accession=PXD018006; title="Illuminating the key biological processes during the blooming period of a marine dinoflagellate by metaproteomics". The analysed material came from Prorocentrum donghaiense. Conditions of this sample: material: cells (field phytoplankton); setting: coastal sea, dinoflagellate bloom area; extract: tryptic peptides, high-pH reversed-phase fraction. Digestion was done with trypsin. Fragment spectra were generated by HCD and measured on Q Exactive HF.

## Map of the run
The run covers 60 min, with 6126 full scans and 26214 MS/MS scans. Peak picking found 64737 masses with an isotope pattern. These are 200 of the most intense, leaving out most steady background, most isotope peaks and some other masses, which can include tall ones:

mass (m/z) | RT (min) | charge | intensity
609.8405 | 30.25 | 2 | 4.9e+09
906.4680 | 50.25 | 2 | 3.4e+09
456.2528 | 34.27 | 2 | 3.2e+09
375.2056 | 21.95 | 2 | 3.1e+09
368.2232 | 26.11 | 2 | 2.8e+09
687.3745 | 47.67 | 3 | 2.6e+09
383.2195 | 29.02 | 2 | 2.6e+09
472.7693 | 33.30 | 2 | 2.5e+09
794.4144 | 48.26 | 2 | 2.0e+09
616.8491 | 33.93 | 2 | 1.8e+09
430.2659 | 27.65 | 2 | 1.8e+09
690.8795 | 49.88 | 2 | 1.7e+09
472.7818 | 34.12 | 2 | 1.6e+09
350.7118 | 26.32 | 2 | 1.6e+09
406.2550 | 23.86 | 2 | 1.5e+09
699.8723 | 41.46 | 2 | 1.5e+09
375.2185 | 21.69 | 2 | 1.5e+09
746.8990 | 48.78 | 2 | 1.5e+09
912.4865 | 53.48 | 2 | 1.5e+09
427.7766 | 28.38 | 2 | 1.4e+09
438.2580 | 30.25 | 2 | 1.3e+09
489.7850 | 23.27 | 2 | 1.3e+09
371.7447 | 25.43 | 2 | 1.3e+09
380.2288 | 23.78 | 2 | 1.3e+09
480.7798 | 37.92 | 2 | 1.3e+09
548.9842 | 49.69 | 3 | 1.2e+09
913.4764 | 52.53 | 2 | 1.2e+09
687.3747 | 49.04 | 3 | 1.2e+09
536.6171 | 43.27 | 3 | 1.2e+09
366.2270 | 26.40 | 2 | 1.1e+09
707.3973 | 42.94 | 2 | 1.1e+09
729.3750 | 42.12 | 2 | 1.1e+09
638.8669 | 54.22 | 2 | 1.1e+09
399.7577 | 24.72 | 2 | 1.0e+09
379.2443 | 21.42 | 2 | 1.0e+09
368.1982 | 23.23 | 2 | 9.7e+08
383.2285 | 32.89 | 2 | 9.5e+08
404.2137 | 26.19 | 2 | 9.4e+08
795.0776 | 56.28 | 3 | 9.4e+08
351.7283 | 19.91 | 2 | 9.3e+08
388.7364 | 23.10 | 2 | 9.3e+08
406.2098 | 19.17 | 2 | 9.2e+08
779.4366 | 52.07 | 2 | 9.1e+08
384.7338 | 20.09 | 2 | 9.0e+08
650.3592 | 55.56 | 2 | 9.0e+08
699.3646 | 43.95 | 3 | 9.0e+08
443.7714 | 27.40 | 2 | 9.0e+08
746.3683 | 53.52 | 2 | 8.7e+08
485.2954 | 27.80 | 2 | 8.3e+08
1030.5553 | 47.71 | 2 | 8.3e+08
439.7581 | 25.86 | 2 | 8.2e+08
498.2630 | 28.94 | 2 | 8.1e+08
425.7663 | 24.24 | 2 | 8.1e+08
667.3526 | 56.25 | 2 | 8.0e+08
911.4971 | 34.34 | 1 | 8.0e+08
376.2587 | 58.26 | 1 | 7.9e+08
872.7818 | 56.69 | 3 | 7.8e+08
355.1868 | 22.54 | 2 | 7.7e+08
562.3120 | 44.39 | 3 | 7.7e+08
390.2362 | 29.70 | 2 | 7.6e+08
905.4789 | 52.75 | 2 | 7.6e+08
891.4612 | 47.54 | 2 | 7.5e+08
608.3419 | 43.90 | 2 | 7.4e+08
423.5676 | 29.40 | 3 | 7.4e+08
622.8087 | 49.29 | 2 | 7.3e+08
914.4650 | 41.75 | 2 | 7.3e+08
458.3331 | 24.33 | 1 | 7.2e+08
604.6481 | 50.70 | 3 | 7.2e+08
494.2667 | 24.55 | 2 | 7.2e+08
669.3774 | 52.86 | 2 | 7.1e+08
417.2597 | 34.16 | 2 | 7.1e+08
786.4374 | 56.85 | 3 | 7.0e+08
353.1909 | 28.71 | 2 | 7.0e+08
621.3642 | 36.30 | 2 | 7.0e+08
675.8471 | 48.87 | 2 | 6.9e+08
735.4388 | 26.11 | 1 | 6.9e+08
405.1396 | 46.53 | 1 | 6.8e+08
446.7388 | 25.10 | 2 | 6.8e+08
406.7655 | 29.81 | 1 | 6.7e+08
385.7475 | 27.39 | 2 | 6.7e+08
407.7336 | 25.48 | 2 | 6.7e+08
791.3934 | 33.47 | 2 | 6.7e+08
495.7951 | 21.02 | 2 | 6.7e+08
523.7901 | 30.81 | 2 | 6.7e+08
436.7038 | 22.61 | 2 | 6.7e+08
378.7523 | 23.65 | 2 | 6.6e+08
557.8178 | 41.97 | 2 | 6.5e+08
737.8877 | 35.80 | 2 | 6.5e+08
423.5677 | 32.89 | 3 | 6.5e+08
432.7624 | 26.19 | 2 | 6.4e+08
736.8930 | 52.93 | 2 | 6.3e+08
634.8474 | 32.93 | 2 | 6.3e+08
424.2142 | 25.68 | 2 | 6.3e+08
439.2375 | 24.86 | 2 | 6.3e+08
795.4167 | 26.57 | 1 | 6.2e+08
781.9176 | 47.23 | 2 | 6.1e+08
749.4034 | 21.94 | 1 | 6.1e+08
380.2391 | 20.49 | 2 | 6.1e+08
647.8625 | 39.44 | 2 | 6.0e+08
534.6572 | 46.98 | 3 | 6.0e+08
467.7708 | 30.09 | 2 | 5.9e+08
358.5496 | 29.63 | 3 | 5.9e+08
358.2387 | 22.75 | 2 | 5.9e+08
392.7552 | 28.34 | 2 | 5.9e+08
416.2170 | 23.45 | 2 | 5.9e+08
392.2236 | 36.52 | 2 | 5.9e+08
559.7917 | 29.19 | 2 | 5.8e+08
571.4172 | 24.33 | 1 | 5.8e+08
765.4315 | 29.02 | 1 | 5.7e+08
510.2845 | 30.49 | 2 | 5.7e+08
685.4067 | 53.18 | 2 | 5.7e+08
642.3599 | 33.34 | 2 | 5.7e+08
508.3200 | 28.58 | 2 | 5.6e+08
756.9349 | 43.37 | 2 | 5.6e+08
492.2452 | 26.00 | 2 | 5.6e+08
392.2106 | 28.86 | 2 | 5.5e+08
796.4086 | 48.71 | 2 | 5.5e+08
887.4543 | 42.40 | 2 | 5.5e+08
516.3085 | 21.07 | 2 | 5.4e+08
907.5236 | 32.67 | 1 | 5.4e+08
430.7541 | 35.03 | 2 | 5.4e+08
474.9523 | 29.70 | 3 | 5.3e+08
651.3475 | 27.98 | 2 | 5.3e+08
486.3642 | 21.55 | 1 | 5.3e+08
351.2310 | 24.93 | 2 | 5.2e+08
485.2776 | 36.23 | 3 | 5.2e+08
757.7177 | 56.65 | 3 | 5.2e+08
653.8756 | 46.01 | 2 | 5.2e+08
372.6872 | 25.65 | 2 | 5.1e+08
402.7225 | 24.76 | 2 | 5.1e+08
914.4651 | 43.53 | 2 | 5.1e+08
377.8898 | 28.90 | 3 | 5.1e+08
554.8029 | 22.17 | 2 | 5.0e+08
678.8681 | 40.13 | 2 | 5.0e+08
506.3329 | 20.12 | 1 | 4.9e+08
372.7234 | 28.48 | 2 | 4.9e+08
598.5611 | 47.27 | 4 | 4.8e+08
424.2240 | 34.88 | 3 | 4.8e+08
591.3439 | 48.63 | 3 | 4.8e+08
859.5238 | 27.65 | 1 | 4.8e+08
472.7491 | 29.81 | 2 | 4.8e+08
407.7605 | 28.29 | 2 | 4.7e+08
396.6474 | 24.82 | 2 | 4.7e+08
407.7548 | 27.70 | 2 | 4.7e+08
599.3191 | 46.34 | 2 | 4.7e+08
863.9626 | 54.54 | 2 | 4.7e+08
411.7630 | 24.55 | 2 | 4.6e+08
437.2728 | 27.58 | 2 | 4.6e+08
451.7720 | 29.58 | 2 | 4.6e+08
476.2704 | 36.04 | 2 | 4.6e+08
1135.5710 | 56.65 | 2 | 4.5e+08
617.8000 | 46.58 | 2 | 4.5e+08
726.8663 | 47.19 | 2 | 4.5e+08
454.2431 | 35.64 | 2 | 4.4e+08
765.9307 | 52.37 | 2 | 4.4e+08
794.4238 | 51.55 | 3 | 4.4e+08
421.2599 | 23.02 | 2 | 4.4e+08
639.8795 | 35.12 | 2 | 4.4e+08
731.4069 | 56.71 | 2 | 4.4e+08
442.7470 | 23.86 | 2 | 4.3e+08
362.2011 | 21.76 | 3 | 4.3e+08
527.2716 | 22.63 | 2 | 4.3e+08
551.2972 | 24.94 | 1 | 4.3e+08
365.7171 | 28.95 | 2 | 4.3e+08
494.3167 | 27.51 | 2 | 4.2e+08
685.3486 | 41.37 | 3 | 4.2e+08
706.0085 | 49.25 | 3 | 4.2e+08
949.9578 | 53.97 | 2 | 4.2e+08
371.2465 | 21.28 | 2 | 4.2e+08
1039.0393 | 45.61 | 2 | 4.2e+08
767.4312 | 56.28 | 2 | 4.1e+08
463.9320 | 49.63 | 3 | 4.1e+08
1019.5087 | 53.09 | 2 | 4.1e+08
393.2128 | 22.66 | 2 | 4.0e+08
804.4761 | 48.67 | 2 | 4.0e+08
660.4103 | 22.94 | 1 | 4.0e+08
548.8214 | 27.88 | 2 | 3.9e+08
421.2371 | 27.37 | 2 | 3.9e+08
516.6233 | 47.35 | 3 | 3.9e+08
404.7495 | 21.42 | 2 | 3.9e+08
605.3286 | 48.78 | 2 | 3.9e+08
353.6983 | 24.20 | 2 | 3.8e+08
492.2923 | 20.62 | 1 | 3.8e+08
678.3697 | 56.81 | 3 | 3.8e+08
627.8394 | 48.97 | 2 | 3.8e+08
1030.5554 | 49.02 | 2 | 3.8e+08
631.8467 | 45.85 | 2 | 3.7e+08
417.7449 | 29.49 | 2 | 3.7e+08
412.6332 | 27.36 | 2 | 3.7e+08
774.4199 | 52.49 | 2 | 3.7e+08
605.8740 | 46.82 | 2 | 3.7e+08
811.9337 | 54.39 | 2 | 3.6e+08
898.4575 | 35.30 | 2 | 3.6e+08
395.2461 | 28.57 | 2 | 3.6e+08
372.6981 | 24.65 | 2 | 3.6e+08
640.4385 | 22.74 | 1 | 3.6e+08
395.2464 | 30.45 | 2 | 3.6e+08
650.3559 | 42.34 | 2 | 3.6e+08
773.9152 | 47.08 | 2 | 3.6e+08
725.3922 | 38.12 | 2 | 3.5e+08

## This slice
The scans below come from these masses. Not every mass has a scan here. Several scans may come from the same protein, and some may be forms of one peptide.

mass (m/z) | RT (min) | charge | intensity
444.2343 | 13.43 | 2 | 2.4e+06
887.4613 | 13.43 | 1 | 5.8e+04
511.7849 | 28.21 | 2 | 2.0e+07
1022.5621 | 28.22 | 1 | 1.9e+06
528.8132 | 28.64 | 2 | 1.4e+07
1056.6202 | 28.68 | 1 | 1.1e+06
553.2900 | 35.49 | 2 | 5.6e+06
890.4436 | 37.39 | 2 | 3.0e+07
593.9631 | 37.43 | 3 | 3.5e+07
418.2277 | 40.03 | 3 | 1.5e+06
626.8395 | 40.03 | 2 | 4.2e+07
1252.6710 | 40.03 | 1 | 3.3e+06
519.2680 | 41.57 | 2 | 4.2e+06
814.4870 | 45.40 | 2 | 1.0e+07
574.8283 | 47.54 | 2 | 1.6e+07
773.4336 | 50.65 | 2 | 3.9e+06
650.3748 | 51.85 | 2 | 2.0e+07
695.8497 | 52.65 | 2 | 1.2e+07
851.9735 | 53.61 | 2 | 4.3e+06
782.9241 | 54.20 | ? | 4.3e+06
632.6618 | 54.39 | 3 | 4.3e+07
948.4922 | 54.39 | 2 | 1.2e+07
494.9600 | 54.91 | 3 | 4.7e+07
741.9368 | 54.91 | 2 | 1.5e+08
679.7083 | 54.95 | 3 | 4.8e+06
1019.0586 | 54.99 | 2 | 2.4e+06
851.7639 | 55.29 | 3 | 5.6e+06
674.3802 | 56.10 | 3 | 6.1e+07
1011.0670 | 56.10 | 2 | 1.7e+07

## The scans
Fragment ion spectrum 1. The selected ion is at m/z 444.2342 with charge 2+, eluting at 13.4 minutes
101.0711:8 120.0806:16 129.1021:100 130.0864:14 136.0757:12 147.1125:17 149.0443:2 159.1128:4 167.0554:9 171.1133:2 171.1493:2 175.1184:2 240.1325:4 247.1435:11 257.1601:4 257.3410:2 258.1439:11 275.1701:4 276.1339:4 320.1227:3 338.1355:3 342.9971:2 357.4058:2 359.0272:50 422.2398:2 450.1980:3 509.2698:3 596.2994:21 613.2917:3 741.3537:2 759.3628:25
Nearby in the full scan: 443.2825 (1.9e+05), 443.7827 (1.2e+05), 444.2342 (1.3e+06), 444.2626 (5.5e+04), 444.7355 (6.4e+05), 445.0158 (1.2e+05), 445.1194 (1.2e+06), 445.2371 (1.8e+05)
Peptide candidates:
- KYSSFQK (almost certain)
Protein: RRM domain-containing protein (PCOR1329_LOCUS7124, A0ABN9Q2D4, Prorocentrum cordatum)
Assignments:
| m/z | ion |
|---|---|
| 129.1021 | y1-H2O |
| 759.3628 | y6 |
| 596.2994 | y5 |
| 147.1125 | y1 |
| 120.0806 | immonium F |
| 130.0864 | y1-NH3 |
| 136.0757 | immonium Y |
| 258.1439 | y2-NH3 |
| 101.0711 | immonium Q |
| 275.1701 | y2 |
| 257.1601 | y2-H2O |
| 613.2917 | b5 |
| 509.2698 | y4 |
| 338.1355 | int. YSS |
| 450.1980 | int. SSFQ |
| 320.1227 | int. YSS-H2O |
| 741.3537 | b6 |
| 422.2398 | y3 |

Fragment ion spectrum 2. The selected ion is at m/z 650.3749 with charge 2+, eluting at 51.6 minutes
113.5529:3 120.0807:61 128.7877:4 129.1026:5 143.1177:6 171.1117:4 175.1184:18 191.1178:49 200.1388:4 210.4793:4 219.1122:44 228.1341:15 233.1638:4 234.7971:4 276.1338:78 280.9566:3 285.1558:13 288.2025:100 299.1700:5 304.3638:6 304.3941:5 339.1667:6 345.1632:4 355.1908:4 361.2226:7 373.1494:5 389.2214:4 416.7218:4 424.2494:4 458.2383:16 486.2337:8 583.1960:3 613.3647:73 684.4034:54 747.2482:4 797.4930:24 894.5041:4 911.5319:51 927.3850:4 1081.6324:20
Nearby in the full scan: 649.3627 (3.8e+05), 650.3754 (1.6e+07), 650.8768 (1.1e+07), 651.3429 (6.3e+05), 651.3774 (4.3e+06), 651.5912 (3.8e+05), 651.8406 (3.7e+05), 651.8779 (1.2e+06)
Peptide candidates:
- AFGLNLAPLDLR (almost certain)
Protein: phosphoenolpyruvate carboxylase (PCOR1329_LOCUS59042, A0ABN9VP32, Prorocentrum cordatum)
Assignments:
| m/z | ion |
|---|---|
| 288.2025 | y2 |
| 276.1338 | b3 |
| 613.3647 | y5 |
| 120.0807 | immonium F |
| 684.4034 | y6 |
| 911.5319 | y8 |
| 191.1178 | a2 |
| 219.1122 | b2 |
| 797.4930 | y7 |
| 1081.6324 | y10 |
| 175.1184 | y1 |
| 228.1341 | int. LN |
| 285.1558 | int. GLN |
| 486.2337 | b5-NH3 |
| 361.2226 | a4 |
| 143.1177 | int. GL-CO |
| 299.1700 | int. NLA |
| 200.1388 | int. LN-CO |
| 389.2214 | b4 |
| 171.1117 | int. GL |
| 894.5041 | y8-NH3 |

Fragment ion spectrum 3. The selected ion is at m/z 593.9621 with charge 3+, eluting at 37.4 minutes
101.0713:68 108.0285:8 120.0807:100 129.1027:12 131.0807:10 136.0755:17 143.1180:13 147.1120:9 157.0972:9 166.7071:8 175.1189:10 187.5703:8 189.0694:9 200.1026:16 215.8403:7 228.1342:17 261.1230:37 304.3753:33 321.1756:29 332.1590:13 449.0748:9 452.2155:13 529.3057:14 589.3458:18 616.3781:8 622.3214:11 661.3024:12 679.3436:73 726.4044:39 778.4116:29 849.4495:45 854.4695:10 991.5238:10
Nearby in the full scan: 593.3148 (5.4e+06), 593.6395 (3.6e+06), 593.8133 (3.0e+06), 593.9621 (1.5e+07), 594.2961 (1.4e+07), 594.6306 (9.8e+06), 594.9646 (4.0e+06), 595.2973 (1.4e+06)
Peptide candidates:
- ASQMTAAQAAAVGAVMSSK (almost certain)
Protein: RRM domain-containing protein (PCOR1329_LOCUS7124, A0ABN9Q2D4, Prorocentrum cordatum)
Assignments:
| m/z | ion |
|---|---|
| 679.3436 | y7 |
| 101.0713 | immonium Q |
| 849.4495 | y9 |
| 321.1756 | y3 |
| 778.4116 | y8 |
| 228.1342 | int. AVG |
| 452.2155 | y4 |
| 661.3024 | b7 |
| 129.1027 | y1-H2O |
| 622.3214 | y6 |
| 991.5238 | y11 |
| 131.0807 | a2 |
| 147.1120 | y1 |

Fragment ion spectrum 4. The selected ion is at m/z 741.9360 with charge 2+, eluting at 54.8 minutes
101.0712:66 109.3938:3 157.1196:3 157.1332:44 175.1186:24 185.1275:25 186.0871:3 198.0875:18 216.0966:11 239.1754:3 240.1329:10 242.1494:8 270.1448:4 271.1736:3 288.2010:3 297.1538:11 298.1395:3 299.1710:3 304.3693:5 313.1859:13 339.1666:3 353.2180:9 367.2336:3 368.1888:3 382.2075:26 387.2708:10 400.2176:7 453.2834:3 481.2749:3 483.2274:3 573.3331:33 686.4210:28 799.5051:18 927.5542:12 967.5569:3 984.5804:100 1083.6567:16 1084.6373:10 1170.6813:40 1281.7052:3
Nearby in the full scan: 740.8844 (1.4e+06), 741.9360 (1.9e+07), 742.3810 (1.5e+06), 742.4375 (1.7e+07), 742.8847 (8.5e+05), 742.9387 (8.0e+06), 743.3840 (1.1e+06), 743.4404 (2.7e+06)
Peptide candidates:
- ALQSVGQIIGEVLR (almost certain)
Protein: Proteasomal ATPase second OB domain-containing protein (PCOR1329_LOCUS51160, A0ABN9US33, Prorocentrum cordatum)
Assignments:
| m/z | ion |
|---|---|
| 984.5804 | y9 |
| 101.0712 | immonium Q |
| 157.1332 | a2 |
| 1170.6813 | y11 |
| 573.3331 | y5 |
| 686.4210 | y6 |
| 382.2075 | b4-H2O |
| 185.1275 | b2 |
| 175.1186 | y1 |
| 799.5051 | y7 |
| 198.0875 | int. QS-H2O |
| 1083.6567 | y10 |
| 313.1859 | b3 |
| 927.5542 | y8 |
| 216.0966 | int. QS |
| 387.2708 | y3 |
| 242.1494 | int. LQ |
| 400.2176 | b4 |
| 481.2749 | b5-H2O |
| 288.2010 | y2 |
| 299.1710 | int. GQI |
| 186.0871 | int. GQ |
| 967.5569 | b10 |
| 1281.7052 | y12-NH3 |
| 271.1736 | y2-NH3 |

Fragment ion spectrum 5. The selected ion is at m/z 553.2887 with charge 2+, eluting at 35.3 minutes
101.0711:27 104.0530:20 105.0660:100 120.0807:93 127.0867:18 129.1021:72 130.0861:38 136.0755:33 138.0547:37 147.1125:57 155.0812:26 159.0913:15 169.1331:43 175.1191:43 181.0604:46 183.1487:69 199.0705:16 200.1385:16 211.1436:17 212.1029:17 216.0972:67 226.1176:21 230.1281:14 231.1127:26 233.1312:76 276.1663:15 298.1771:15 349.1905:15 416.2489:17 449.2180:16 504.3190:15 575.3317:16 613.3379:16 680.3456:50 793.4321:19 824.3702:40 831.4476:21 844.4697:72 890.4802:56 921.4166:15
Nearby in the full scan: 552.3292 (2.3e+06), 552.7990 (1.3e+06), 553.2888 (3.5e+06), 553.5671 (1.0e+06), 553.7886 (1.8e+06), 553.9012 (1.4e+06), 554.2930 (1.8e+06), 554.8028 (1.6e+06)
Peptide candidates:
- SQPISMLAMK (highly likely)
Protein: Uncharacterized protein (PCOR1329_LOCUS47512, A0ABN9UEB1, Prorocentrum cordatum)
Assignments:
| m/z | ion |
|---|---|
| 129.1021 | y1-H2O |
| 216.0972 | b2 |
| 147.1125 | y1 |
| 890.4802 | y8 |
| 680.3456 | y6 |
| 130.0861 | y1-NH3 |
| 101.0711 | immonium Q |
| 104.0530 | immonium M |
| 793.4321 | y7 |
| 613.3379 | int. PISMLA |
| 199.0705 | b2-NH3 |
| 298.1771 | int. PIS |
| 349.1905 | y3 |

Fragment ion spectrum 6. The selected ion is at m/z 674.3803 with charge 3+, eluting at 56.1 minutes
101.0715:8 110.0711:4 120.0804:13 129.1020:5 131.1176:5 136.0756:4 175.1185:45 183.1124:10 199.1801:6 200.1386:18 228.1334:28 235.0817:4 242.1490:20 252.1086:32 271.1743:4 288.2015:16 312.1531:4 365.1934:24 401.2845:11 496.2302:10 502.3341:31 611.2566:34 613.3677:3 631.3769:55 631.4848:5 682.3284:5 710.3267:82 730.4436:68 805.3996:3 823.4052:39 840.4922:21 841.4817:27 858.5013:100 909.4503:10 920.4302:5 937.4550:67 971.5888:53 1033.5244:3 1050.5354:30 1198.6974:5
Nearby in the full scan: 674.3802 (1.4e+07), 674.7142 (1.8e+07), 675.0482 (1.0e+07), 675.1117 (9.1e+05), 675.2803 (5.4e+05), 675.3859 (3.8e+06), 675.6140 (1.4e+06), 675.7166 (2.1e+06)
Peptide candidates:
- NHLMDVLNIIQVETLLR (almost certain)
Protein: phosphoenolpyruvate carboxylase (PCOR1329_LOCUS59042, A0ABN9VP32, Prorocentrum cordatum)
Assignments:
| m/z | ion |
|---|---|
| 858.5013 | y7 |
| 710.3267 | b6 |
| 730.4436 | y6 |
| 937.4550 | b8 |
| 631.3769 | y5 |
| 971.5888 | y8 |
| 175.1185 | y1 |
| 823.4052 | b7 |
| 611.2566 | b5 |
| 252.1086 | b2 |
| 502.3341 | y4 |
| 1050.5354 | b9 |
| 228.1334 | int. LN |
| 841.4817 | y7-NH3 |
| 365.1934 | b3 |
| 840.4922 | y7-H2O |
| 242.1490 | int. IQ |
| 200.1386 | int. LN-CO |
| 288.2015 | y2 |
| 401.2845 | y3 |
| 496.2302 | b4 |
| 101.0715 | immonium Q |
| 682.3284 | a6 |
| 920.4302 | b8-NH3 |
| 1198.6974 | y10 |
| 235.0817 | b2-NH3 |
| 271.1743 | y2-NH3 |
| 110.0711 | immonium H |
| 613.3677 | y5-H2O |
| 1033.5244 | b9-NH3 |
| 805.3996 | b7-H2O |

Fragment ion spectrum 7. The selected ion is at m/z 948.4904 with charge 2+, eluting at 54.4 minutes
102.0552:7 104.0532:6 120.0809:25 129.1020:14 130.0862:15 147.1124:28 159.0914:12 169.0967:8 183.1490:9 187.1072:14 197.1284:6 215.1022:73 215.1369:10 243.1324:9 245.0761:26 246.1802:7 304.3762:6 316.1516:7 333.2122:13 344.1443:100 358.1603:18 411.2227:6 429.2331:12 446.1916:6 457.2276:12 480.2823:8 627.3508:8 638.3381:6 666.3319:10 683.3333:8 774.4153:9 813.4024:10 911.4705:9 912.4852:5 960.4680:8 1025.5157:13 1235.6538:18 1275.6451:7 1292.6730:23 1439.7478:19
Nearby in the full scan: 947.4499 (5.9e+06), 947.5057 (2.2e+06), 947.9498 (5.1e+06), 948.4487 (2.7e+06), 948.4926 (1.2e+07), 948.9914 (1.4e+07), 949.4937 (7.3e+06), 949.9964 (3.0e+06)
Peptide candidates:
- VDEIFGPINHFFFSVK (almost certain)
Protein: H/ACA ribonucleoprotein complex subunit (PCOR1329_LOCUS32770, A0ABN9SUU1, Prorocentrum cordatum)
Assignments:
| m/z | ion |
|---|---|
| 344.1443 | b3 |
| 215.1022 | b2 |
| 147.1124 | y1 |
| 245.0761 | int. DE |
| 120.0809 | immonium F |
| 1292.6730 | y11 |
| 1439.7478 | y12 |
| 1235.6538 | y10 |
| 358.1603 | int. DEI |
| 130.0862 | y1-NH3 |
| 129.1020 | y1-H2O |
| 187.1072 | a2 |
| 333.2122 | y3 |
| 1025.5157 | y8 |
| 429.2331 | a4 |
| 457.2276 | b4 |
| 215.1369 | int. EI-CO |
| 243.1324 | int. EI |
| 911.4705 | y7 |
| 774.4153 | y6 |
| 480.2823 | y4 |
| 627.3508 | y5 |
| 246.1802 | y2 |
| 1275.6451 | y11-NH3 |
| 102.0552 | immonium E |
| 316.1516 | a3 |

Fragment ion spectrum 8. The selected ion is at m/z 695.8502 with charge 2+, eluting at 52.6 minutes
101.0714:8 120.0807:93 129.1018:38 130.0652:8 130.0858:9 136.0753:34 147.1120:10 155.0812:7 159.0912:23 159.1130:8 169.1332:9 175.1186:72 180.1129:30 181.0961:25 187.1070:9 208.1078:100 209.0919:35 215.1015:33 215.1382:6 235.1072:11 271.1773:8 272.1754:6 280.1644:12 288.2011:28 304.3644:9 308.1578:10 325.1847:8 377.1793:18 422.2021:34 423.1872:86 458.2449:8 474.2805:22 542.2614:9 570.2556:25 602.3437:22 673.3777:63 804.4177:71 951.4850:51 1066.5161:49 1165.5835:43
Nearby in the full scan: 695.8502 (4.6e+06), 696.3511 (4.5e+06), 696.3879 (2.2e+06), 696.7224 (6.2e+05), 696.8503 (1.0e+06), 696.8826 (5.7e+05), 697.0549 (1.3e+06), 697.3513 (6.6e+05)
Peptide candidates:
- QPVDFMAQWLR (almost certain)
Protein: Cyclic nucleotide-binding domain-containing protein (PCOR1329_LOCUS44844, A0ABN9U3D4, Prorocentrum cordatum)
Assignments:
| m/z | ion |
|---|---|
| 208.1078 | b2-H2O |
| 120.0807 | immonium F |
| 423.1872 | b4-NH3 |
| 175.1186 | y1 |
| 804.4177 | y6 |
| 673.3777 | y5 |
| 951.4850 | y7 |
| 1066.5161 | y8 |
| 1165.5835 | y9 |
| 209.0919 | b2-NH3 |
| 422.2021 | b4-H2O |
| 215.1015 | int. VD |
| 288.2011 | y2 |
| 570.2556 | b5-NH3 |
| 159.0912 | immonium W |
| 474.2805 | y3 |
| 602.3437 | y4 |
| 308.1578 | b3-NH3 |
| 187.1070 | int. VD-CO |
| 101.0714 | a1 |
| 271.1773 | y2-NH3 |
| 325.1847 | b3 |

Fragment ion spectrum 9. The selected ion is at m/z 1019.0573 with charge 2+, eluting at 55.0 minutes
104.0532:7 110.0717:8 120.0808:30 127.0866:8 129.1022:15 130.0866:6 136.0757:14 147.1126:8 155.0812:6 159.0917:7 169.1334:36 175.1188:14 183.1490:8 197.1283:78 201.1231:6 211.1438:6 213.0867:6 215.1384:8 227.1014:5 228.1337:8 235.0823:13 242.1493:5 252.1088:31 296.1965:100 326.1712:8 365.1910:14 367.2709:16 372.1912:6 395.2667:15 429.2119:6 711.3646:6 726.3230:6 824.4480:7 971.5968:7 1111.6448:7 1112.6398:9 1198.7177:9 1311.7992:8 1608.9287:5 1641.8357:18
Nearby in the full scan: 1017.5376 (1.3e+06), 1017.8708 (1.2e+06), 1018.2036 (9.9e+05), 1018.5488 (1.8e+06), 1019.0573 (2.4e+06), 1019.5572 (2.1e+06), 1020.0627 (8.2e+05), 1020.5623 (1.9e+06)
Compared with scan 6, the neutral mass is about 15.98 Da heavier. The peaks in common include scan 6's b2, b3, y1, y8 and y10. Moved by the same mass: that scan's b6 to 726.3230.
Peptide candidates:
- NHLM(ox)DVLNIIQVETLLR (highly likely)
Protein: phosphoenolpyruvate carboxylase (PCOR1329_LOCUS59042, A0ABN9VP32, Prorocentrum cordatum)
Assignments:
| m/z | ion |
|---|---|
| 252.1088 | b2 |
| 365.1910 | b3 |
| 175.1188 | y1 |
| 235.0823 | b2-NH3 |
| 1198.7177 | y10 |
| 110.0717 | immonium H |
| 1311.7992 | y11 |
| 971.5968 | y8 |
| 104.0532 | immonium M |
| 726.3230 | b6 |
| 1608.9287 | y14-CH4SO |

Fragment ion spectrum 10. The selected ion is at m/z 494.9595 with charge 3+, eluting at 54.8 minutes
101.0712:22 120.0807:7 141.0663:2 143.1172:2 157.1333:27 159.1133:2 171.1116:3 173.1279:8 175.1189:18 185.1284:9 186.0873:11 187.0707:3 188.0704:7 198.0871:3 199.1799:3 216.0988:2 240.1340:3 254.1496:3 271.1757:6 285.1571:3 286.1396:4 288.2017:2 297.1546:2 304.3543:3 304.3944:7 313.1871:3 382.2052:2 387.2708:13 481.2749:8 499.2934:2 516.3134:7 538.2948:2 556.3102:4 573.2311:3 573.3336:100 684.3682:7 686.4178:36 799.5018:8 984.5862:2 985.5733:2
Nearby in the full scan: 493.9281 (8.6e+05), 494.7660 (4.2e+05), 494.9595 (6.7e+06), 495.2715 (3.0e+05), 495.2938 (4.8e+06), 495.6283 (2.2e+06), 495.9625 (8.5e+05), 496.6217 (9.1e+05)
The same neutral mass as scan 4, at another charge and at about the same time. Recurring here: scan 4's b3, y1, y2, y3, y5, y6, y7 and y9.
Peptide candidates:
- ALQSVGQIIGEVLR (almost certain)
Protein: Proteasomal ATPase second OB domain-containing protein (PCOR1329_LOCUS51160, A0ABN9US33, Prorocentrum cordatum)
Assignments:
| m/z | ion |
|---|---|
| 573.3336 | y5 |
| 686.4178 | y6 |
| 157.1333 | a2 |
| 101.0712 | immonium Q |
| 175.1189 | y1 |
| 387.2708 | y3 |
| 186.0873 | int. GQ |
| 185.1284 | b2 |
| 799.5018 | y7 |
| 481.2749 | b5-H2O |
| 516.3134 | y4 |
| 684.3682 | b7 |
| 271.1757 | y2-NH3 |
| 286.1396 | int. GEV |
| 556.3102 | b6 |
| 313.1871 | b3 |
| 198.0871 | int. QS-H2O |
| 285.1571 | int. VGQ |
| 187.0707 | int. GE |
| 171.1116 | int. IG |
| 499.2934 | b5 |
| 382.2052 | b4-H2O |
| 288.2017 | y2 |
| 984.5862 | y9 |
| 216.0988 | int. QS |
| 538.2948 | b6-H2O |
| 143.1172 | int. IG-CO |

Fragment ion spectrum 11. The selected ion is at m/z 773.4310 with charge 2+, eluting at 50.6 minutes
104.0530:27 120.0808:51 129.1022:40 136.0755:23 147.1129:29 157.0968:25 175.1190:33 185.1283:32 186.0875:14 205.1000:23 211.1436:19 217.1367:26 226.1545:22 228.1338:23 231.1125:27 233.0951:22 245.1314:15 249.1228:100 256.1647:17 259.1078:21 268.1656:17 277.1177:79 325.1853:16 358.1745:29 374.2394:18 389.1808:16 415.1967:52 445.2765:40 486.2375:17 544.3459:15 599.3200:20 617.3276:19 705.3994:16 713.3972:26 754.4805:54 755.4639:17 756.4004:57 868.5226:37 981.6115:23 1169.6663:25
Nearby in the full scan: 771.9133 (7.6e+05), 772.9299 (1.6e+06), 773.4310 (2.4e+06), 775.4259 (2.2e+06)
Peptide candidates:
- EFVGMINPLVANLK with an M+1 precursor (almost certain)
Protein: Sacsin/Nov domain-containing protein (PCOR1329_LOCUS82721, A0ABN9Y5J9, Prorocentrum cordatum)
Assignments:
| m/z | ion |
|---|---|
| 249.1228 | a2 |
| 277.1177 | b2 |
| 754.4805 | y7 |
| 415.1967 | b4-H2O |
| 120.0808 | immonium F |
| 129.1022 | y1-H2O |
| 445.2765 | y4 |
| 868.5226 | y8 |
| 358.1745 | b3-H2O |
| 147.1129 | y1 |
| 104.0530 | immonium M |
| 217.1367 | int. MI-CO |
| 157.0968 | int. VG |
| 1169.6663 | y11 |
| 228.1338 | int. IN |
| 981.6115 | y9 |
| 259.1078 | b2-H2O |
| 211.1436 | int. PL |
| 374.2394 | y3 |
| 325.1853 | int. INP |
| 544.3459 | y5 |
| 245.1314 | int. MI |
| 186.0875 | int. AN |

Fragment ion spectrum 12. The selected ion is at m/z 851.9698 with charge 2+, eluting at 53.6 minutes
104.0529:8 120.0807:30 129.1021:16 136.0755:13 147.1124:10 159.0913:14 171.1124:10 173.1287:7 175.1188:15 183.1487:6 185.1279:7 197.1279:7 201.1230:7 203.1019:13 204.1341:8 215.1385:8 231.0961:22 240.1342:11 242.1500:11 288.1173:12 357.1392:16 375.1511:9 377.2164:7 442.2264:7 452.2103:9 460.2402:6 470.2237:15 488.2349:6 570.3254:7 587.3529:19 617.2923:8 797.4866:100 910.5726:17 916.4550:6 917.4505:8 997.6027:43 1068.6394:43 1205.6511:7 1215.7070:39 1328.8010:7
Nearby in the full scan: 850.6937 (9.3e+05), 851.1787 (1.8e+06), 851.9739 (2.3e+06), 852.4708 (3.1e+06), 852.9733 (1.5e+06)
Peptide candidates:
- TEGSLFASLPLPLTTR (almost certain)
Protein: Sacsin/Nov domain-containing protein (PCOR1329_LOCUS82721, A0ABN9Y5J9, Prorocentrum cordatum)
Assignments:
| m/z | ion |
|---|---|
| 797.4866 | y7 |
| 997.6027 | y9 |
| 1068.6394 | y10 |
| 1215.7070 | y11 |
| 120.0807 | immonium F |
| 231.0961 | b2 |
| 587.3529 | y5 |
| 910.5726 | y8 |
| 357.1392 | b4-H2O |
| 470.2237 | b5-H2O |
| 175.1188 | y1 |
| 203.1019 | a2 |
| 288.1173 | b3 |
| 375.1511 | b4 |
| 617.2923 | b6-H2O |
| 215.1385 | int. LT |
| 570.3254 | y5-NH3 |
| 197.1279 | int. LT-H2O |
| 173.1287 | int. SL-CO |
| 201.1230 | int. SL |
| 1328.8010 | y12 |
| 377.2164 | y3 |
| 488.2349 | b5 |
| 460.2402 | a5 |

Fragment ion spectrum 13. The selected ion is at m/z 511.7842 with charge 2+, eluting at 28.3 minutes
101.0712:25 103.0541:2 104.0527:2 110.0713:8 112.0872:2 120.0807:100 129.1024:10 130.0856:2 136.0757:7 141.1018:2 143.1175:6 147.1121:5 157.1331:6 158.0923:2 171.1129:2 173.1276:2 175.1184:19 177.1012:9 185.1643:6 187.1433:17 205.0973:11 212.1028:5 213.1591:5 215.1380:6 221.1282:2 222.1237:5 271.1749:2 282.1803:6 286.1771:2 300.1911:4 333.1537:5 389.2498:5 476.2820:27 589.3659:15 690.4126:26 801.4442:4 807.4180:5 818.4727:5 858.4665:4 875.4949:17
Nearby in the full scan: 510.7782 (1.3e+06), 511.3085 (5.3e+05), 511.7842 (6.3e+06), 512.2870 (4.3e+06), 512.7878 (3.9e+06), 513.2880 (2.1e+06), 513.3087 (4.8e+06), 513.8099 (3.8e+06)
Peptide candidates:
- FGQTLSTLR (almost certain)
Protein: Gamma-butyrobetaine hydroxylase-like N-terminal domain-containing protein (PCOR1329_LOCUS83823, A0ABN9YD68, Prorocentrum cordatum)
Assignments:
| m/z | ion |
|---|---|
| 120.0807 | immonium F |
| 476.2820 | y4 |
| 690.4126 | y6 |
| 101.0712 | immonium Q |
| 175.1184 | y1 |
| 875.4949 | y8 |
| 187.1433 | int. TL-CO |
| 589.3659 | y5 |
| 205.0973 | b2 |
| 177.1012 | a2 |
| 215.1380 | int. TL |
| 333.1537 | b3 |
| 818.4727 | y7 |
| 389.2498 | y3 |
| 858.4665 | y8-NH3 |
| 801.4442 | y7-NH3 |
| 271.1749 | y2-NH3 |
| 158.0923 | y1-NH3 |
| 112.0872 | immonium R-NH3 |

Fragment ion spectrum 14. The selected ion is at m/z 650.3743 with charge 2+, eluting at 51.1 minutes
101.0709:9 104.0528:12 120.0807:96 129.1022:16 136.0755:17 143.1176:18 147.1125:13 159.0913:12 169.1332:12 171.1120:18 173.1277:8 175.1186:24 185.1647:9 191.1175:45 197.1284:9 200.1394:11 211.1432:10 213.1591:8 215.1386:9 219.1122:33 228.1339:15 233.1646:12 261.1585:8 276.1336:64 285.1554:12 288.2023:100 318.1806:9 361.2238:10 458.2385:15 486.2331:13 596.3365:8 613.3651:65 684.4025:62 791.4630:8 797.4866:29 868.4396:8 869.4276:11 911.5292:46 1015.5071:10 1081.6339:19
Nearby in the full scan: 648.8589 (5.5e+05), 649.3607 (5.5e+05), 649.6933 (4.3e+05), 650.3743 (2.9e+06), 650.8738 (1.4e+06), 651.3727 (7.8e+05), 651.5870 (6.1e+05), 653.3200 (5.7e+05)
Same precursor as scan 2. The peaks in common include scan 2's b3, y1, y2, y5, y6, y7, y8 and y10.
Peptide candidates:
- AFGLNLAPLDLR (almost certain)
Protein: phosphoenolpyruvate carboxylase (PCOR1329_LOCUS59042, A0ABN9VP32, Prorocentrum cordatum)
Assignments:
| m/z | ion |
|---|---|
| 288.2023 | y2 |
| 120.0807 | immonium F |
| 613.3651 | y5 |
| 276.1336 | b3 |
| 684.4025 | y6 |
| 911.5292 | y8 |
| 191.1175 | a2 |
| 219.1122 | b2 |
| 797.4866 | y7 |
| 175.1186 | y1 |
| 1081.6339 | y10 |
| 171.1120 | int. GL |
| 143.1176 | int. GL-CO |
| 228.1339 | int. LN |
| 486.2331 | b5-NH3 |
| 285.1554 | int. GLN |
| 200.1394 | int. LN-CO |
| 211.1432 | int. PL |
| 318.1806 | int. FGL |
| 596.3365 | y5-NH3 |

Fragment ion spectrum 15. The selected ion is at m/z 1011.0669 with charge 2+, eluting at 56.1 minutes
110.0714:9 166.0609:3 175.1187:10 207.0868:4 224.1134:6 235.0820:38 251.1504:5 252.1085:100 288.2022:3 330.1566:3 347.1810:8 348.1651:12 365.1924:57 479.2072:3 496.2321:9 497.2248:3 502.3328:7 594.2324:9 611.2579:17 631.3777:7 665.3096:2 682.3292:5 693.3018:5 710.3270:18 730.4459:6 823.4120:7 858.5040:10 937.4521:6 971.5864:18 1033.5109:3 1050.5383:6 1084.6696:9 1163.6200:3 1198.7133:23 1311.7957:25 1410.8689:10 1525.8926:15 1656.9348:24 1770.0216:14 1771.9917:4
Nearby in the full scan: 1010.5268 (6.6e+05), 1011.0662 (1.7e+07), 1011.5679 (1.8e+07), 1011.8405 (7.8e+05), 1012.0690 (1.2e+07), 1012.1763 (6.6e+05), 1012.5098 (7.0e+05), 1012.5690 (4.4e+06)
Same neutral mass as scan 6, in a different charge state and at about the same time. Recurring here: scan 6's y1, y2, y4, y5, y6, y7, y8 and y10.
Peptide candidates:
- NHLMDVLNIIQVETLLR (almost certain)
Protein: phosphoenolpyruvate carboxylase (PCOR1329_LOCUS59042, A0ABN9VP32, Prorocentrum cordatum)
Assignments:
| m/z | ion |
|---|---|
| 252.1085 | b2 |
| 365.1924 | b3 |
| 235.0820 | b2-NH3 |
| 1311.7957 | y11 |
| 1656.9348 | y14 |
| 1198.7133 | y10 |
| 971.5864 | y8 |
| 710.3270 | b6 |
| 611.2579 | b5 |
| 1525.8926 | y13 |
| 1770.0216 | y15 |
| 348.1651 | b3-NH3 |
| 1410.8689 | y12 |
| 858.5040 | y7 |
| 175.1187 | y1 |
| 594.2324 | b5-NH3 |
| 110.0714 | immonium H |
| 496.2321 | b4 |
| 1084.6696 | y9 |
| 347.1810 | b3-H2O |
| 823.4120 | b7 |
| 502.3328 | y4 |
| 631.3777 | y5 |
| 224.1134 | a2 |
| 730.4459 | y6 |
| 937.4521 | b8 |
| 1050.5383 | b9 |
| 693.3018 | b6-NH3 |
| 251.1504 | int. HL |
| 682.3292 | a6 |
| 288.2022 | y2 |
| 1033.5109 | b9-NH3 |
| 1163.6200 | b10 |
| 479.2072 | b4-NH3 |

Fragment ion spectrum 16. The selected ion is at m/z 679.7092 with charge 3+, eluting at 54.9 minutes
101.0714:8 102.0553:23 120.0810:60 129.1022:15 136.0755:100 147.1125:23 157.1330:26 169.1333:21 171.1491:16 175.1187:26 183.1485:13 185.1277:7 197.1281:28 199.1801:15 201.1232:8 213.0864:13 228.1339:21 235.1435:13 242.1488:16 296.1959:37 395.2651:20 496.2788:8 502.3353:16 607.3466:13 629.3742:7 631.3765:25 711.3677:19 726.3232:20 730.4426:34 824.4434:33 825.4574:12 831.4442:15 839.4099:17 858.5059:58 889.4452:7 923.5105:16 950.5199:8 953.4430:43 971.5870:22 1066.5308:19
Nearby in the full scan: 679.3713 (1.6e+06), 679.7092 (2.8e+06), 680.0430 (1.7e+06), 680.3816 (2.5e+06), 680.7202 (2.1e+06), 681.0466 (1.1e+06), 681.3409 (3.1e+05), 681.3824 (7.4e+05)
The same neutral mass as scan 9, in a different charge state and at about the same time. The peaks in common include scan 9's b6, y1 and y8.
Peptide candidates:
- NHLM(ox)DVLNIIQVETLLR (almost certain)
Protein: phosphoenolpyruvate carboxylase (PCOR1329_LOCUS59042, A0ABN9VP32, Prorocentrum cordatum)
Assignments:
| m/z | ion |
|---|---|
| 858.5059 | y7 |
| 953.4430 | b8 |
| 730.4426 | y6 |
| 175.1187 | y1 |
| 631.3765 | y5 |
| 102.0553 | immonium E |
| 971.5870 | y8 |
| 726.3232 | b6 |
| 1066.5308 | b9 |
| 839.4099 | b7 |
| 502.3353 | y4 |
| 101.0714 | immonium Q |
| 889.4452 | b8-CH4SO |

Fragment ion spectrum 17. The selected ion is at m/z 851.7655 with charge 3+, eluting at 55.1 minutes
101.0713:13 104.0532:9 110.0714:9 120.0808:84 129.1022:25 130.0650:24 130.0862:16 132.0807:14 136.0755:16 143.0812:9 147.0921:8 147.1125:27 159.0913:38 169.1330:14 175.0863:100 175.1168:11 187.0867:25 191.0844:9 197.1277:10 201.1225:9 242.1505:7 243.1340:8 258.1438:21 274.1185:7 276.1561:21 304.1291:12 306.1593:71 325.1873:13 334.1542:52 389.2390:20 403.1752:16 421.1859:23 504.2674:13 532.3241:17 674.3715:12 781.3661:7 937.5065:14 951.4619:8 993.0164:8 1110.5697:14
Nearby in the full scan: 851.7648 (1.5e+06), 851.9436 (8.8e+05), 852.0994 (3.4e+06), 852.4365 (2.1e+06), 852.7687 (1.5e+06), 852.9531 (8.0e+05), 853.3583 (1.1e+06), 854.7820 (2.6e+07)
Peptide candidates: unidentified

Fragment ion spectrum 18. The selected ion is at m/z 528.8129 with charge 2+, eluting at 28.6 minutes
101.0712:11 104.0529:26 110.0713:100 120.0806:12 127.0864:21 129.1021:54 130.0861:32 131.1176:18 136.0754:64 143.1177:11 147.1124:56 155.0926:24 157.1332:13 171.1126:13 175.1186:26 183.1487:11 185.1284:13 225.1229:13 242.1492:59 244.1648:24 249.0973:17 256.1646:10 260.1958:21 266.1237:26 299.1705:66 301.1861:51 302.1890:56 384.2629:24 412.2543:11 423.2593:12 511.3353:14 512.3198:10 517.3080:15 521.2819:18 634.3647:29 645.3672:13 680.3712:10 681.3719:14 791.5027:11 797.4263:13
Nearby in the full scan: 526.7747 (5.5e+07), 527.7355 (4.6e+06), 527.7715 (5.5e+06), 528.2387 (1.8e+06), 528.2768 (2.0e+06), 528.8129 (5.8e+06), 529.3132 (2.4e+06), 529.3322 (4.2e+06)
Peptide candidates:
- HQAALLYLK (almost certain)
Protein: phosphoenolpyruvate carboxylase (PCOR1329_LOCUS59042, A0ABN9VP32, Prorocentrum cordatum)
Assignments:
| m/z | ion |
|---|---|
| 110.0713 | immonium H |
| 136.0754 | immonium Y |
| 147.1124 | y1 |
| 129.1021 | y1-H2O |
| 130.0861 | y1-NH3 |
| 634.3647 | b6 |
| 266.1237 | b2 |
| 260.1958 | y2 |
| 521.2819 | b5 |
| 249.0973 | b2-NH3 |
| 797.4263 | b7 |
| 423.2593 | y3 |
| 791.5027 | y7 |
| 101.0712 | immonium Q |
| 256.1646 | int. AAL |

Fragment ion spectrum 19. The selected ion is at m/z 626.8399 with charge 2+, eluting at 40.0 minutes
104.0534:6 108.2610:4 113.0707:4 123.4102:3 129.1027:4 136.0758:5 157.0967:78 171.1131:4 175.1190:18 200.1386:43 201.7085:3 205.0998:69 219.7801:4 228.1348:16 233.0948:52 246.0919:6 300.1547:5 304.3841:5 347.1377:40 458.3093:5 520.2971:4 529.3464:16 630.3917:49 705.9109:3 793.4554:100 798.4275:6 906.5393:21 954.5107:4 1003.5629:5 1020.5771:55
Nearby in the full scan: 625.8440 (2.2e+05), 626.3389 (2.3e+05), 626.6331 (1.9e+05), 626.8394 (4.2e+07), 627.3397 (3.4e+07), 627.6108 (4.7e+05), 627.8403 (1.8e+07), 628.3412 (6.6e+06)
Peptide candidates:
- TMNIYTAAVLR (almost certain)
Protein: phosphoenolpyruvate carboxylase (PCOR1329_LOCUS59042, A0ABN9VP32, Prorocentrum cordatum)
Assignments:
| m/z | ion |
|---|---|
| 793.4554 | y7 |
| 205.0998 | a2 |
| 1020.5771 | y9 |
| 233.0948 | b2 |
| 630.3917 | y6 |
| 200.1386 | int. NI-CO |
| 347.1377 | b3 |
| 906.5393 | y8 |
| 175.1190 | y1 |
| 529.3464 | y5 |
| 228.1348 | int. NI |
| 104.0534 | immonium M |
| 246.0919 | int. MN |
| 458.3093 | y4 |
| 136.0758 | immonium Y |
| 1003.5629 | y9-NH3 |
| 171.1131 | int. AV |

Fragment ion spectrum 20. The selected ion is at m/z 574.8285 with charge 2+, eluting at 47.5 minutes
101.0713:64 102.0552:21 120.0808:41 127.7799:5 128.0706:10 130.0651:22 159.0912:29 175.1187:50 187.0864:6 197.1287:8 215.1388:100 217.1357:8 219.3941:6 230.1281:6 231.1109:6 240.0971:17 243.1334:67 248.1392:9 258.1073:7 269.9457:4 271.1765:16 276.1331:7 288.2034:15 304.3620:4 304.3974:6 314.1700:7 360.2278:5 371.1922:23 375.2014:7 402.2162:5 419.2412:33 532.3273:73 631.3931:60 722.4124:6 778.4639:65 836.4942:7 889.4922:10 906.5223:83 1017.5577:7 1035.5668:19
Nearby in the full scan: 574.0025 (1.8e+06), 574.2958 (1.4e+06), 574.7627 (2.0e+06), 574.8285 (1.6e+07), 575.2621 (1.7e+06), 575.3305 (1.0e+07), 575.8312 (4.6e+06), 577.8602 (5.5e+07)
Peptide candidates:
- LEQFVLMLR (almost certain)
Protein: C3H1-type domain-containing protein (PCOR1329_LOCUS41096, A0ABN9TQH5, Prorocentrum cordatum)
Assignments:
| m/z | ion |
|---|---|
| 215.1388 | a2 |
| 906.5223 | y7 |
| 532.3273 | y4 |
| 243.1334 | b2 |
| 778.4639 | y6 |
| 101.0713 | immonium Q |
| 631.3931 | y5 |
| 175.1187 | y1 |
| 120.0808 | immonium F |
| 419.2412 | y3 |
| 371.1922 | b3 |
| 102.0552 | immonium E |
| 1035.5668 | y8 |
| 240.0971 | int. EQ-H2O |
| 271.1765 | y2-NH3 |
| 288.2034 | y2 |
| 889.4922 | y7-NH3 |
| 248.1392 | int. QF-CO |
| 276.1331 | int. QF |
| 375.2014 | int. QFV |
| 258.1073 | int. EQ |
| 1017.5577 | y8-H2O |
| 402.2162 | y3-NH3 |
| 360.2278 | int. FVL |

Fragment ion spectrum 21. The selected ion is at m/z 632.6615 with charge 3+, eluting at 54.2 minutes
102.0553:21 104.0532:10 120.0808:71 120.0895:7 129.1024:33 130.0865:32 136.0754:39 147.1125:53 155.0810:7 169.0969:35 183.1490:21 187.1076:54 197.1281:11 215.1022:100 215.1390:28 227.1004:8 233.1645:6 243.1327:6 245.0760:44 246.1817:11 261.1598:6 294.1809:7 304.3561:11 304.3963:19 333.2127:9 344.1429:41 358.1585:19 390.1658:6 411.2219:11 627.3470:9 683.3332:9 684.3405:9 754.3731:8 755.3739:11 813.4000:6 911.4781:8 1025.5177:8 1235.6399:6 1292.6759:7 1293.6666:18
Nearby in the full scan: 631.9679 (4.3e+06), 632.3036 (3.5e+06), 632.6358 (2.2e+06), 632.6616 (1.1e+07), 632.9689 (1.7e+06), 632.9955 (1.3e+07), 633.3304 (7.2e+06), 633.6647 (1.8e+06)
The same neutral mass as scan 7, at another charge and at about the same time. The peaks in common include scan 7's b3, y1, y2, y3, y5, y7, y8 and y11.
Peptide candidates:
- VDEIFGPINHFFFSVK (almost certain)
Protein: H/ACA ribonucleoprotein complex subunit (PCOR1329_LOCUS32770, A0ABN9SUU1, Prorocentrum cordatum)
Assignments:
| m/z | ion |
|---|---|
| 215.1022 | b2 |
| 120.0808 | immonium F |
| 187.1076 | a2 |
| 147.1125 | y1 |
| 245.0760 | int. DE |
| 344.1429 | b3 |
| 129.1024 | y1-H2O |
| 130.0865 | y1-NH3 |
| 215.1390 | int. EI-CO |
| 102.0553 | immonium E |
| 358.1585 | int. DEI |
| 246.1817 | y2 |
| 627.3470 | y5 |
| 333.2127 | y3 |
| 1025.5177 | y8 |
| 911.4781 | y7 |
| 155.0810 | int. GP |
| 1292.6759 | y11 |
| 233.1645 | int. IF-CO |
| 243.1327 | int. EI |
| 261.1598 | int. IF |

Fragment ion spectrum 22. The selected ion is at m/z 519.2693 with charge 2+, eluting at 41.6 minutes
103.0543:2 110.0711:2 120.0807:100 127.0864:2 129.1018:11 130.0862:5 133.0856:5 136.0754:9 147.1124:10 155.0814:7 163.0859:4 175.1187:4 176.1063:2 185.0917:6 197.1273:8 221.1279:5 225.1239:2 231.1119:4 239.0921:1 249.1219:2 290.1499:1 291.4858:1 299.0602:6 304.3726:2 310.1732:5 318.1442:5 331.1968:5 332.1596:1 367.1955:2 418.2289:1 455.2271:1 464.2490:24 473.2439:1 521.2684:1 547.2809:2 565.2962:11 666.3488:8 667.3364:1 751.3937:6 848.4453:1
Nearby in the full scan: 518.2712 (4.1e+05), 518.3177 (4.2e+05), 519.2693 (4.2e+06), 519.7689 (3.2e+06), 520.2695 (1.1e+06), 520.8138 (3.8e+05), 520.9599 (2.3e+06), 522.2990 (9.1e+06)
Peptide candidates:
- (pyro)-QLFTTPGYK (almost certain)
Protein: phosphoenolpyruvate carboxylase (PCOR1329_LOCUS59042, A0ABN9VP32, Prorocentrum cordatum)
Assignments:
| m/z | ion |
|---|---|
| 120.0807 | immonium F |
| 464.2490 | y4 |
| 129.1018 | y1-H2O |
| 565.2962 | y5 |
| 147.1124 | y1 |
| 136.0754 | immonium Y |
| 197.1273 | a2 |
| 666.3488 | y6 |
| 155.0814 | int. PG |
| 318.1442 | int. PGY |
| 221.1279 | int. FT-CO |
| 130.0862 | y1-NH3 |
| 310.1732 | y2 |
| 231.1119 | int. FT-H2O |
| 367.1955 | y3 |
| 249.1219 | int. FT |
| 127.0864 | int. PG-CO |
| 547.2809 | y5-H2O |
| 225.1239 | b2 |
| 455.2271 | b4-H2O |
| 473.2439 | b4 |

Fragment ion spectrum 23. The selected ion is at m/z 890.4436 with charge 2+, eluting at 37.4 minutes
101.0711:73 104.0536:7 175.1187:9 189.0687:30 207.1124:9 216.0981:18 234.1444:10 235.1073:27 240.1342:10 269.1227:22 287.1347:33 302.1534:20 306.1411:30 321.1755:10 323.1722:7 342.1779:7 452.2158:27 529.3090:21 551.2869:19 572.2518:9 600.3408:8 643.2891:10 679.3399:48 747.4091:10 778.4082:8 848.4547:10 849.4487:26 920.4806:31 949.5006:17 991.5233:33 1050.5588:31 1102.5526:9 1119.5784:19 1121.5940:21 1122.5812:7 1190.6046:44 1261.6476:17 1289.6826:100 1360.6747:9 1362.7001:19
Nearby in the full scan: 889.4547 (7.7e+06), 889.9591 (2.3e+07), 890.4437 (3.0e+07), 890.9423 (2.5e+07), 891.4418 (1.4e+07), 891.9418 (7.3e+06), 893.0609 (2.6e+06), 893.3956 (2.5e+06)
The same neutral mass as scan 3, in a different charge state and at about the same time. The peaks in common include that scan's y3, y4, y7, y8, y9 and y11.
Peptide candidates:
- ASQMTAAQAAAVGAVMSSK (almost certain)
Protein: RRM domain-containing protein (PCOR1329_LOCUS7124, A0ABN9Q2D4, Prorocentrum cordatum)
Assignments:
| m/z | ion |
|---|---|
| 101.0711 | immonium Q |
| 679.3399 | y7 |
| 1190.6046 | y13 |
| 287.1347 | b3 |
| 991.5233 | y11 |
| 920.4806 | y10 |
| 452.2158 | y4 |
| 849.4487 | y9 |
| 269.1227 | b3-H2O |
| 302.1534 | int. AVM |
| 551.2869 | y5 |
| 1362.7001 | y15 |
| 1119.5784 | y12 |
| 216.0981 | int. SQ |
| 1261.6476 | y14 |
| 321.1755 | y3 |
| 234.1444 | y2 |
| 643.2891 | b7-H2O |
| 572.2518 | b6-H2O |
| 1102.5526 | y12-NH3 |
| 778.4082 | y8 |
| 104.0536 | immonium M |
| 342.1779 | int. AAQA |

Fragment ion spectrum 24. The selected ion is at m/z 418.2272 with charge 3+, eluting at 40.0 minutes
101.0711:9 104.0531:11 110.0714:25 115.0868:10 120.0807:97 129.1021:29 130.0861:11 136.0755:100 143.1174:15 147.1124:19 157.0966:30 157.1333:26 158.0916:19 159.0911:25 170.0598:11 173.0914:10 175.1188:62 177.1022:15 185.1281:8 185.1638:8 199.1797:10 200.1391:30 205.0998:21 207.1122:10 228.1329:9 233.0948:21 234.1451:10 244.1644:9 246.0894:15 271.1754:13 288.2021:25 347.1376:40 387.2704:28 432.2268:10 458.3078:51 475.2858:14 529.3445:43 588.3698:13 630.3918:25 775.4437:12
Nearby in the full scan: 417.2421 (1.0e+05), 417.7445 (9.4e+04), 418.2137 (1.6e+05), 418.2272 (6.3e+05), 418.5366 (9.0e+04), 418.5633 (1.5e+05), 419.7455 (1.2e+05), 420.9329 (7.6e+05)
Same neutral mass as scan 19, at another charge and at about the same time. Shared peaks include scan 19's b2, b3, y1, y4, y5 and y6.
Peptide candidates:
- TMNIYTAAVLR (almost certain)
Protein: phosphoenolpyruvate carboxylase (PCOR1329_LOCUS59042, A0ABN9VP32, Prorocentrum cordatum)
Assignments:
| m/z | ion |
|---|---|
| 136.0755 | immonium Y |
| 175.1188 | y1 |
| 458.3078 | y4 |
| 529.3445 | y5 |
| 347.1376 | b3 |
| 200.1391 | int. NI-CO |
| 387.2704 | y3 |
| 630.3918 | y6 |
| 288.2021 | y2 |
| 205.0998 | a2 |
| 233.0948 | b2 |
| 158.0916 | y1-NH3 |
| 246.0894 | int. MN |
| 271.1754 | y2-NH3 |
| 775.4437 | y7-H2O |
| 104.0531 | immonium M |
| 173.0914 | int. TA |
| 228.1329 | int. NI |

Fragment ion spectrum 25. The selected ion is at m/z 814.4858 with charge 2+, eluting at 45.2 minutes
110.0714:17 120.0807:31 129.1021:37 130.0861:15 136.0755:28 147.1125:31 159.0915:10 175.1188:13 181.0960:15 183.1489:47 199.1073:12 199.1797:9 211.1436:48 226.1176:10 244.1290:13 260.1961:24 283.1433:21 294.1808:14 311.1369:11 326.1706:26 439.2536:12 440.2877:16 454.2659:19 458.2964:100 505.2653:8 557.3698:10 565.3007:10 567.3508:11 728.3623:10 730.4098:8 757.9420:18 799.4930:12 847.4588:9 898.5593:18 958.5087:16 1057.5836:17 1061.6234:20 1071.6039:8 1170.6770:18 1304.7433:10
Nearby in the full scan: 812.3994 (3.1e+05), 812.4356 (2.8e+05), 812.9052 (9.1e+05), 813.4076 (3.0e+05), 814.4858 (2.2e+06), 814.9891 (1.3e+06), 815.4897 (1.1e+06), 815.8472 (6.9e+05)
Peptide candidates: unassigned

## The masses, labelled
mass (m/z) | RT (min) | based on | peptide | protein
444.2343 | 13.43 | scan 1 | KYSSFQK | RRM domain-containing protein (A0ABN9Q2D4)
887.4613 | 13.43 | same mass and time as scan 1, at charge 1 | KYSSFQK | RRM domain-containing protein (A0ABN9Q2D4)
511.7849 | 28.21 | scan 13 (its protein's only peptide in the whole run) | FGQTLSTLR | Gamma-butyrobetaine hydroxylase-like N-terminal domain-containing protein (A0ABN9YD68) (rests on one peptide)
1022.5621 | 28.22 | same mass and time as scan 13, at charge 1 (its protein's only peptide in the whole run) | FGQTLSTLR | Gamma-butyrobetaine hydroxylase-like N-terminal domain-containing protein (A0ABN9YD68) (rests on one peptide)
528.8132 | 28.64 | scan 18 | HQAALLYLK | phosphoenolpyruvate carboxylase (A0ABN9VP32)
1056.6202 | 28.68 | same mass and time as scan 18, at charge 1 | HQAALLYLK | phosphoenolpyruvate carboxylase (A0ABN9VP32)
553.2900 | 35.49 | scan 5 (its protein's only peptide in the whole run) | SQPISMLAMK | Uncharacterized protein (A0ABN9UEB1) (rests on one peptide)
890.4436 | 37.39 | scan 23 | ASQMTAAQAAAVGAVMSSK | RRM domain-containing protein (A0ABN9Q2D4)
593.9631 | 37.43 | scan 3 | ASQMTAAQAAAVGAVMSSK | RRM domain-containing protein (A0ABN9Q2D4)
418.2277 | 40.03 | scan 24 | TMNIYTAAVLR | phosphoenolpyruvate carboxylase (A0ABN9VP32)
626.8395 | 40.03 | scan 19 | TMNIYTAAVLR | phosphoenolpyruvate carboxylase (A0ABN9VP32)
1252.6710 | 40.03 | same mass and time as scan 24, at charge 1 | TMNIYTAAVLR | phosphoenolpyruvate carboxylase (A0ABN9VP32)
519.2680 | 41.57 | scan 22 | (pyro)-QLFTTPGYK | phosphoenolpyruvate carboxylase (A0ABN9VP32)
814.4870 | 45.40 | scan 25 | unlabelled | -
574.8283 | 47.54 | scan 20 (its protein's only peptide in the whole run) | LEQFVLMLR | C3H1-type domain-containing protein (A0ABN9TQH5) (rests on one peptide)
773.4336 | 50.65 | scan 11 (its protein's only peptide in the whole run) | EFVGMINPLVANLK with an M+1 precursor | Sacsin/Nov domain-containing protein (A0ABN9Y5J9) (rests on one peptide)
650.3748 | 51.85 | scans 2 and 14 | AFGLNLAPLDLR | phosphoenolpyruvate carboxylase (A0ABN9VP32)
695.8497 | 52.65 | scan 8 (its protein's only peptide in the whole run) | QPVDFMAQWLR | Cyclic nucleotide-binding domain-containing protein (A0ABN9U3D4) (rests on one peptide)
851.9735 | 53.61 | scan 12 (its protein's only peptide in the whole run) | TEGSLFASLPLPLTTR | Sacsin/Nov domain-containing protein (A0ABN9Y5J9) (rests on one peptide)
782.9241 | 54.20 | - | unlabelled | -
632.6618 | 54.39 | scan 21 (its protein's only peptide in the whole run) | VDEIFGPINHFFFSVK | H/ACA ribonucleoprotein complex subunit (A0ABN9SUU1) (rests on one peptide)
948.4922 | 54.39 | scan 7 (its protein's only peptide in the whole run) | VDEIFGPINHFFFSVK | H/ACA ribonucleoprotein complex subunit (A0ABN9SUU1) (rests on one peptide)
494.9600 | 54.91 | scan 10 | ALQSVGQIIGEVLR | Proteasomal ATPase second OB domain-containing protein (A0ABN9US33)
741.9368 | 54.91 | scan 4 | ALQSVGQIIGEVLR | Proteasomal ATPase second OB domain-containing protein (A0ABN9US33)
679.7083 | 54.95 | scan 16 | NHLM(ox)DVLNIIQVETLLR | phosphoenolpyruvate carboxylase (A0ABN9VP32)
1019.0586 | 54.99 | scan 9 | NHLM(ox)DVLNIIQVETLLR | phosphoenolpyruvate carboxylase (A0ABN9VP32)
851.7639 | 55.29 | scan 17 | unlabelled | -
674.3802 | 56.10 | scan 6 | NHLMDVLNIIQVETLLR | phosphoenolpyruvate carboxylase (A0ABN9VP32)
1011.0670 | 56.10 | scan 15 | NHLMDVLNIIQVETLLR | phosphoenolpyruvate carboxylase (A0ABN9VP32)

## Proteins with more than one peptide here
- Scans 1, 3 and 23: 2 peptides of RRM domain-containing protein (PCOR1329_LOCUS7124, A0ABN9Q2D4, Prorocentrum cordatum). These scans cover residues 28-46 and 101-107 of its 167 residues.
- Scans 2, 6, 9, 14, 15, 16, 18, 19, 22 and 24: 5 peptides of phosphoenolpyruvate carboxylase (PCOR1329_LOCUS59042, A0ABN9VP32, Prorocentrum cordatum). These scans cover residues 343-351, 467-478, 609-617, 720-730 and 929-945 of its 981 residues.
- Scans 11 and 12: 2 peptides of Sacsin/Nov domain-containing protein (PCOR1329_LOCUS82721, A0ABN9Y5J9, Prorocentrum cordatum). These scans cover residues 219-234 and 313-326 of its 2916 residues.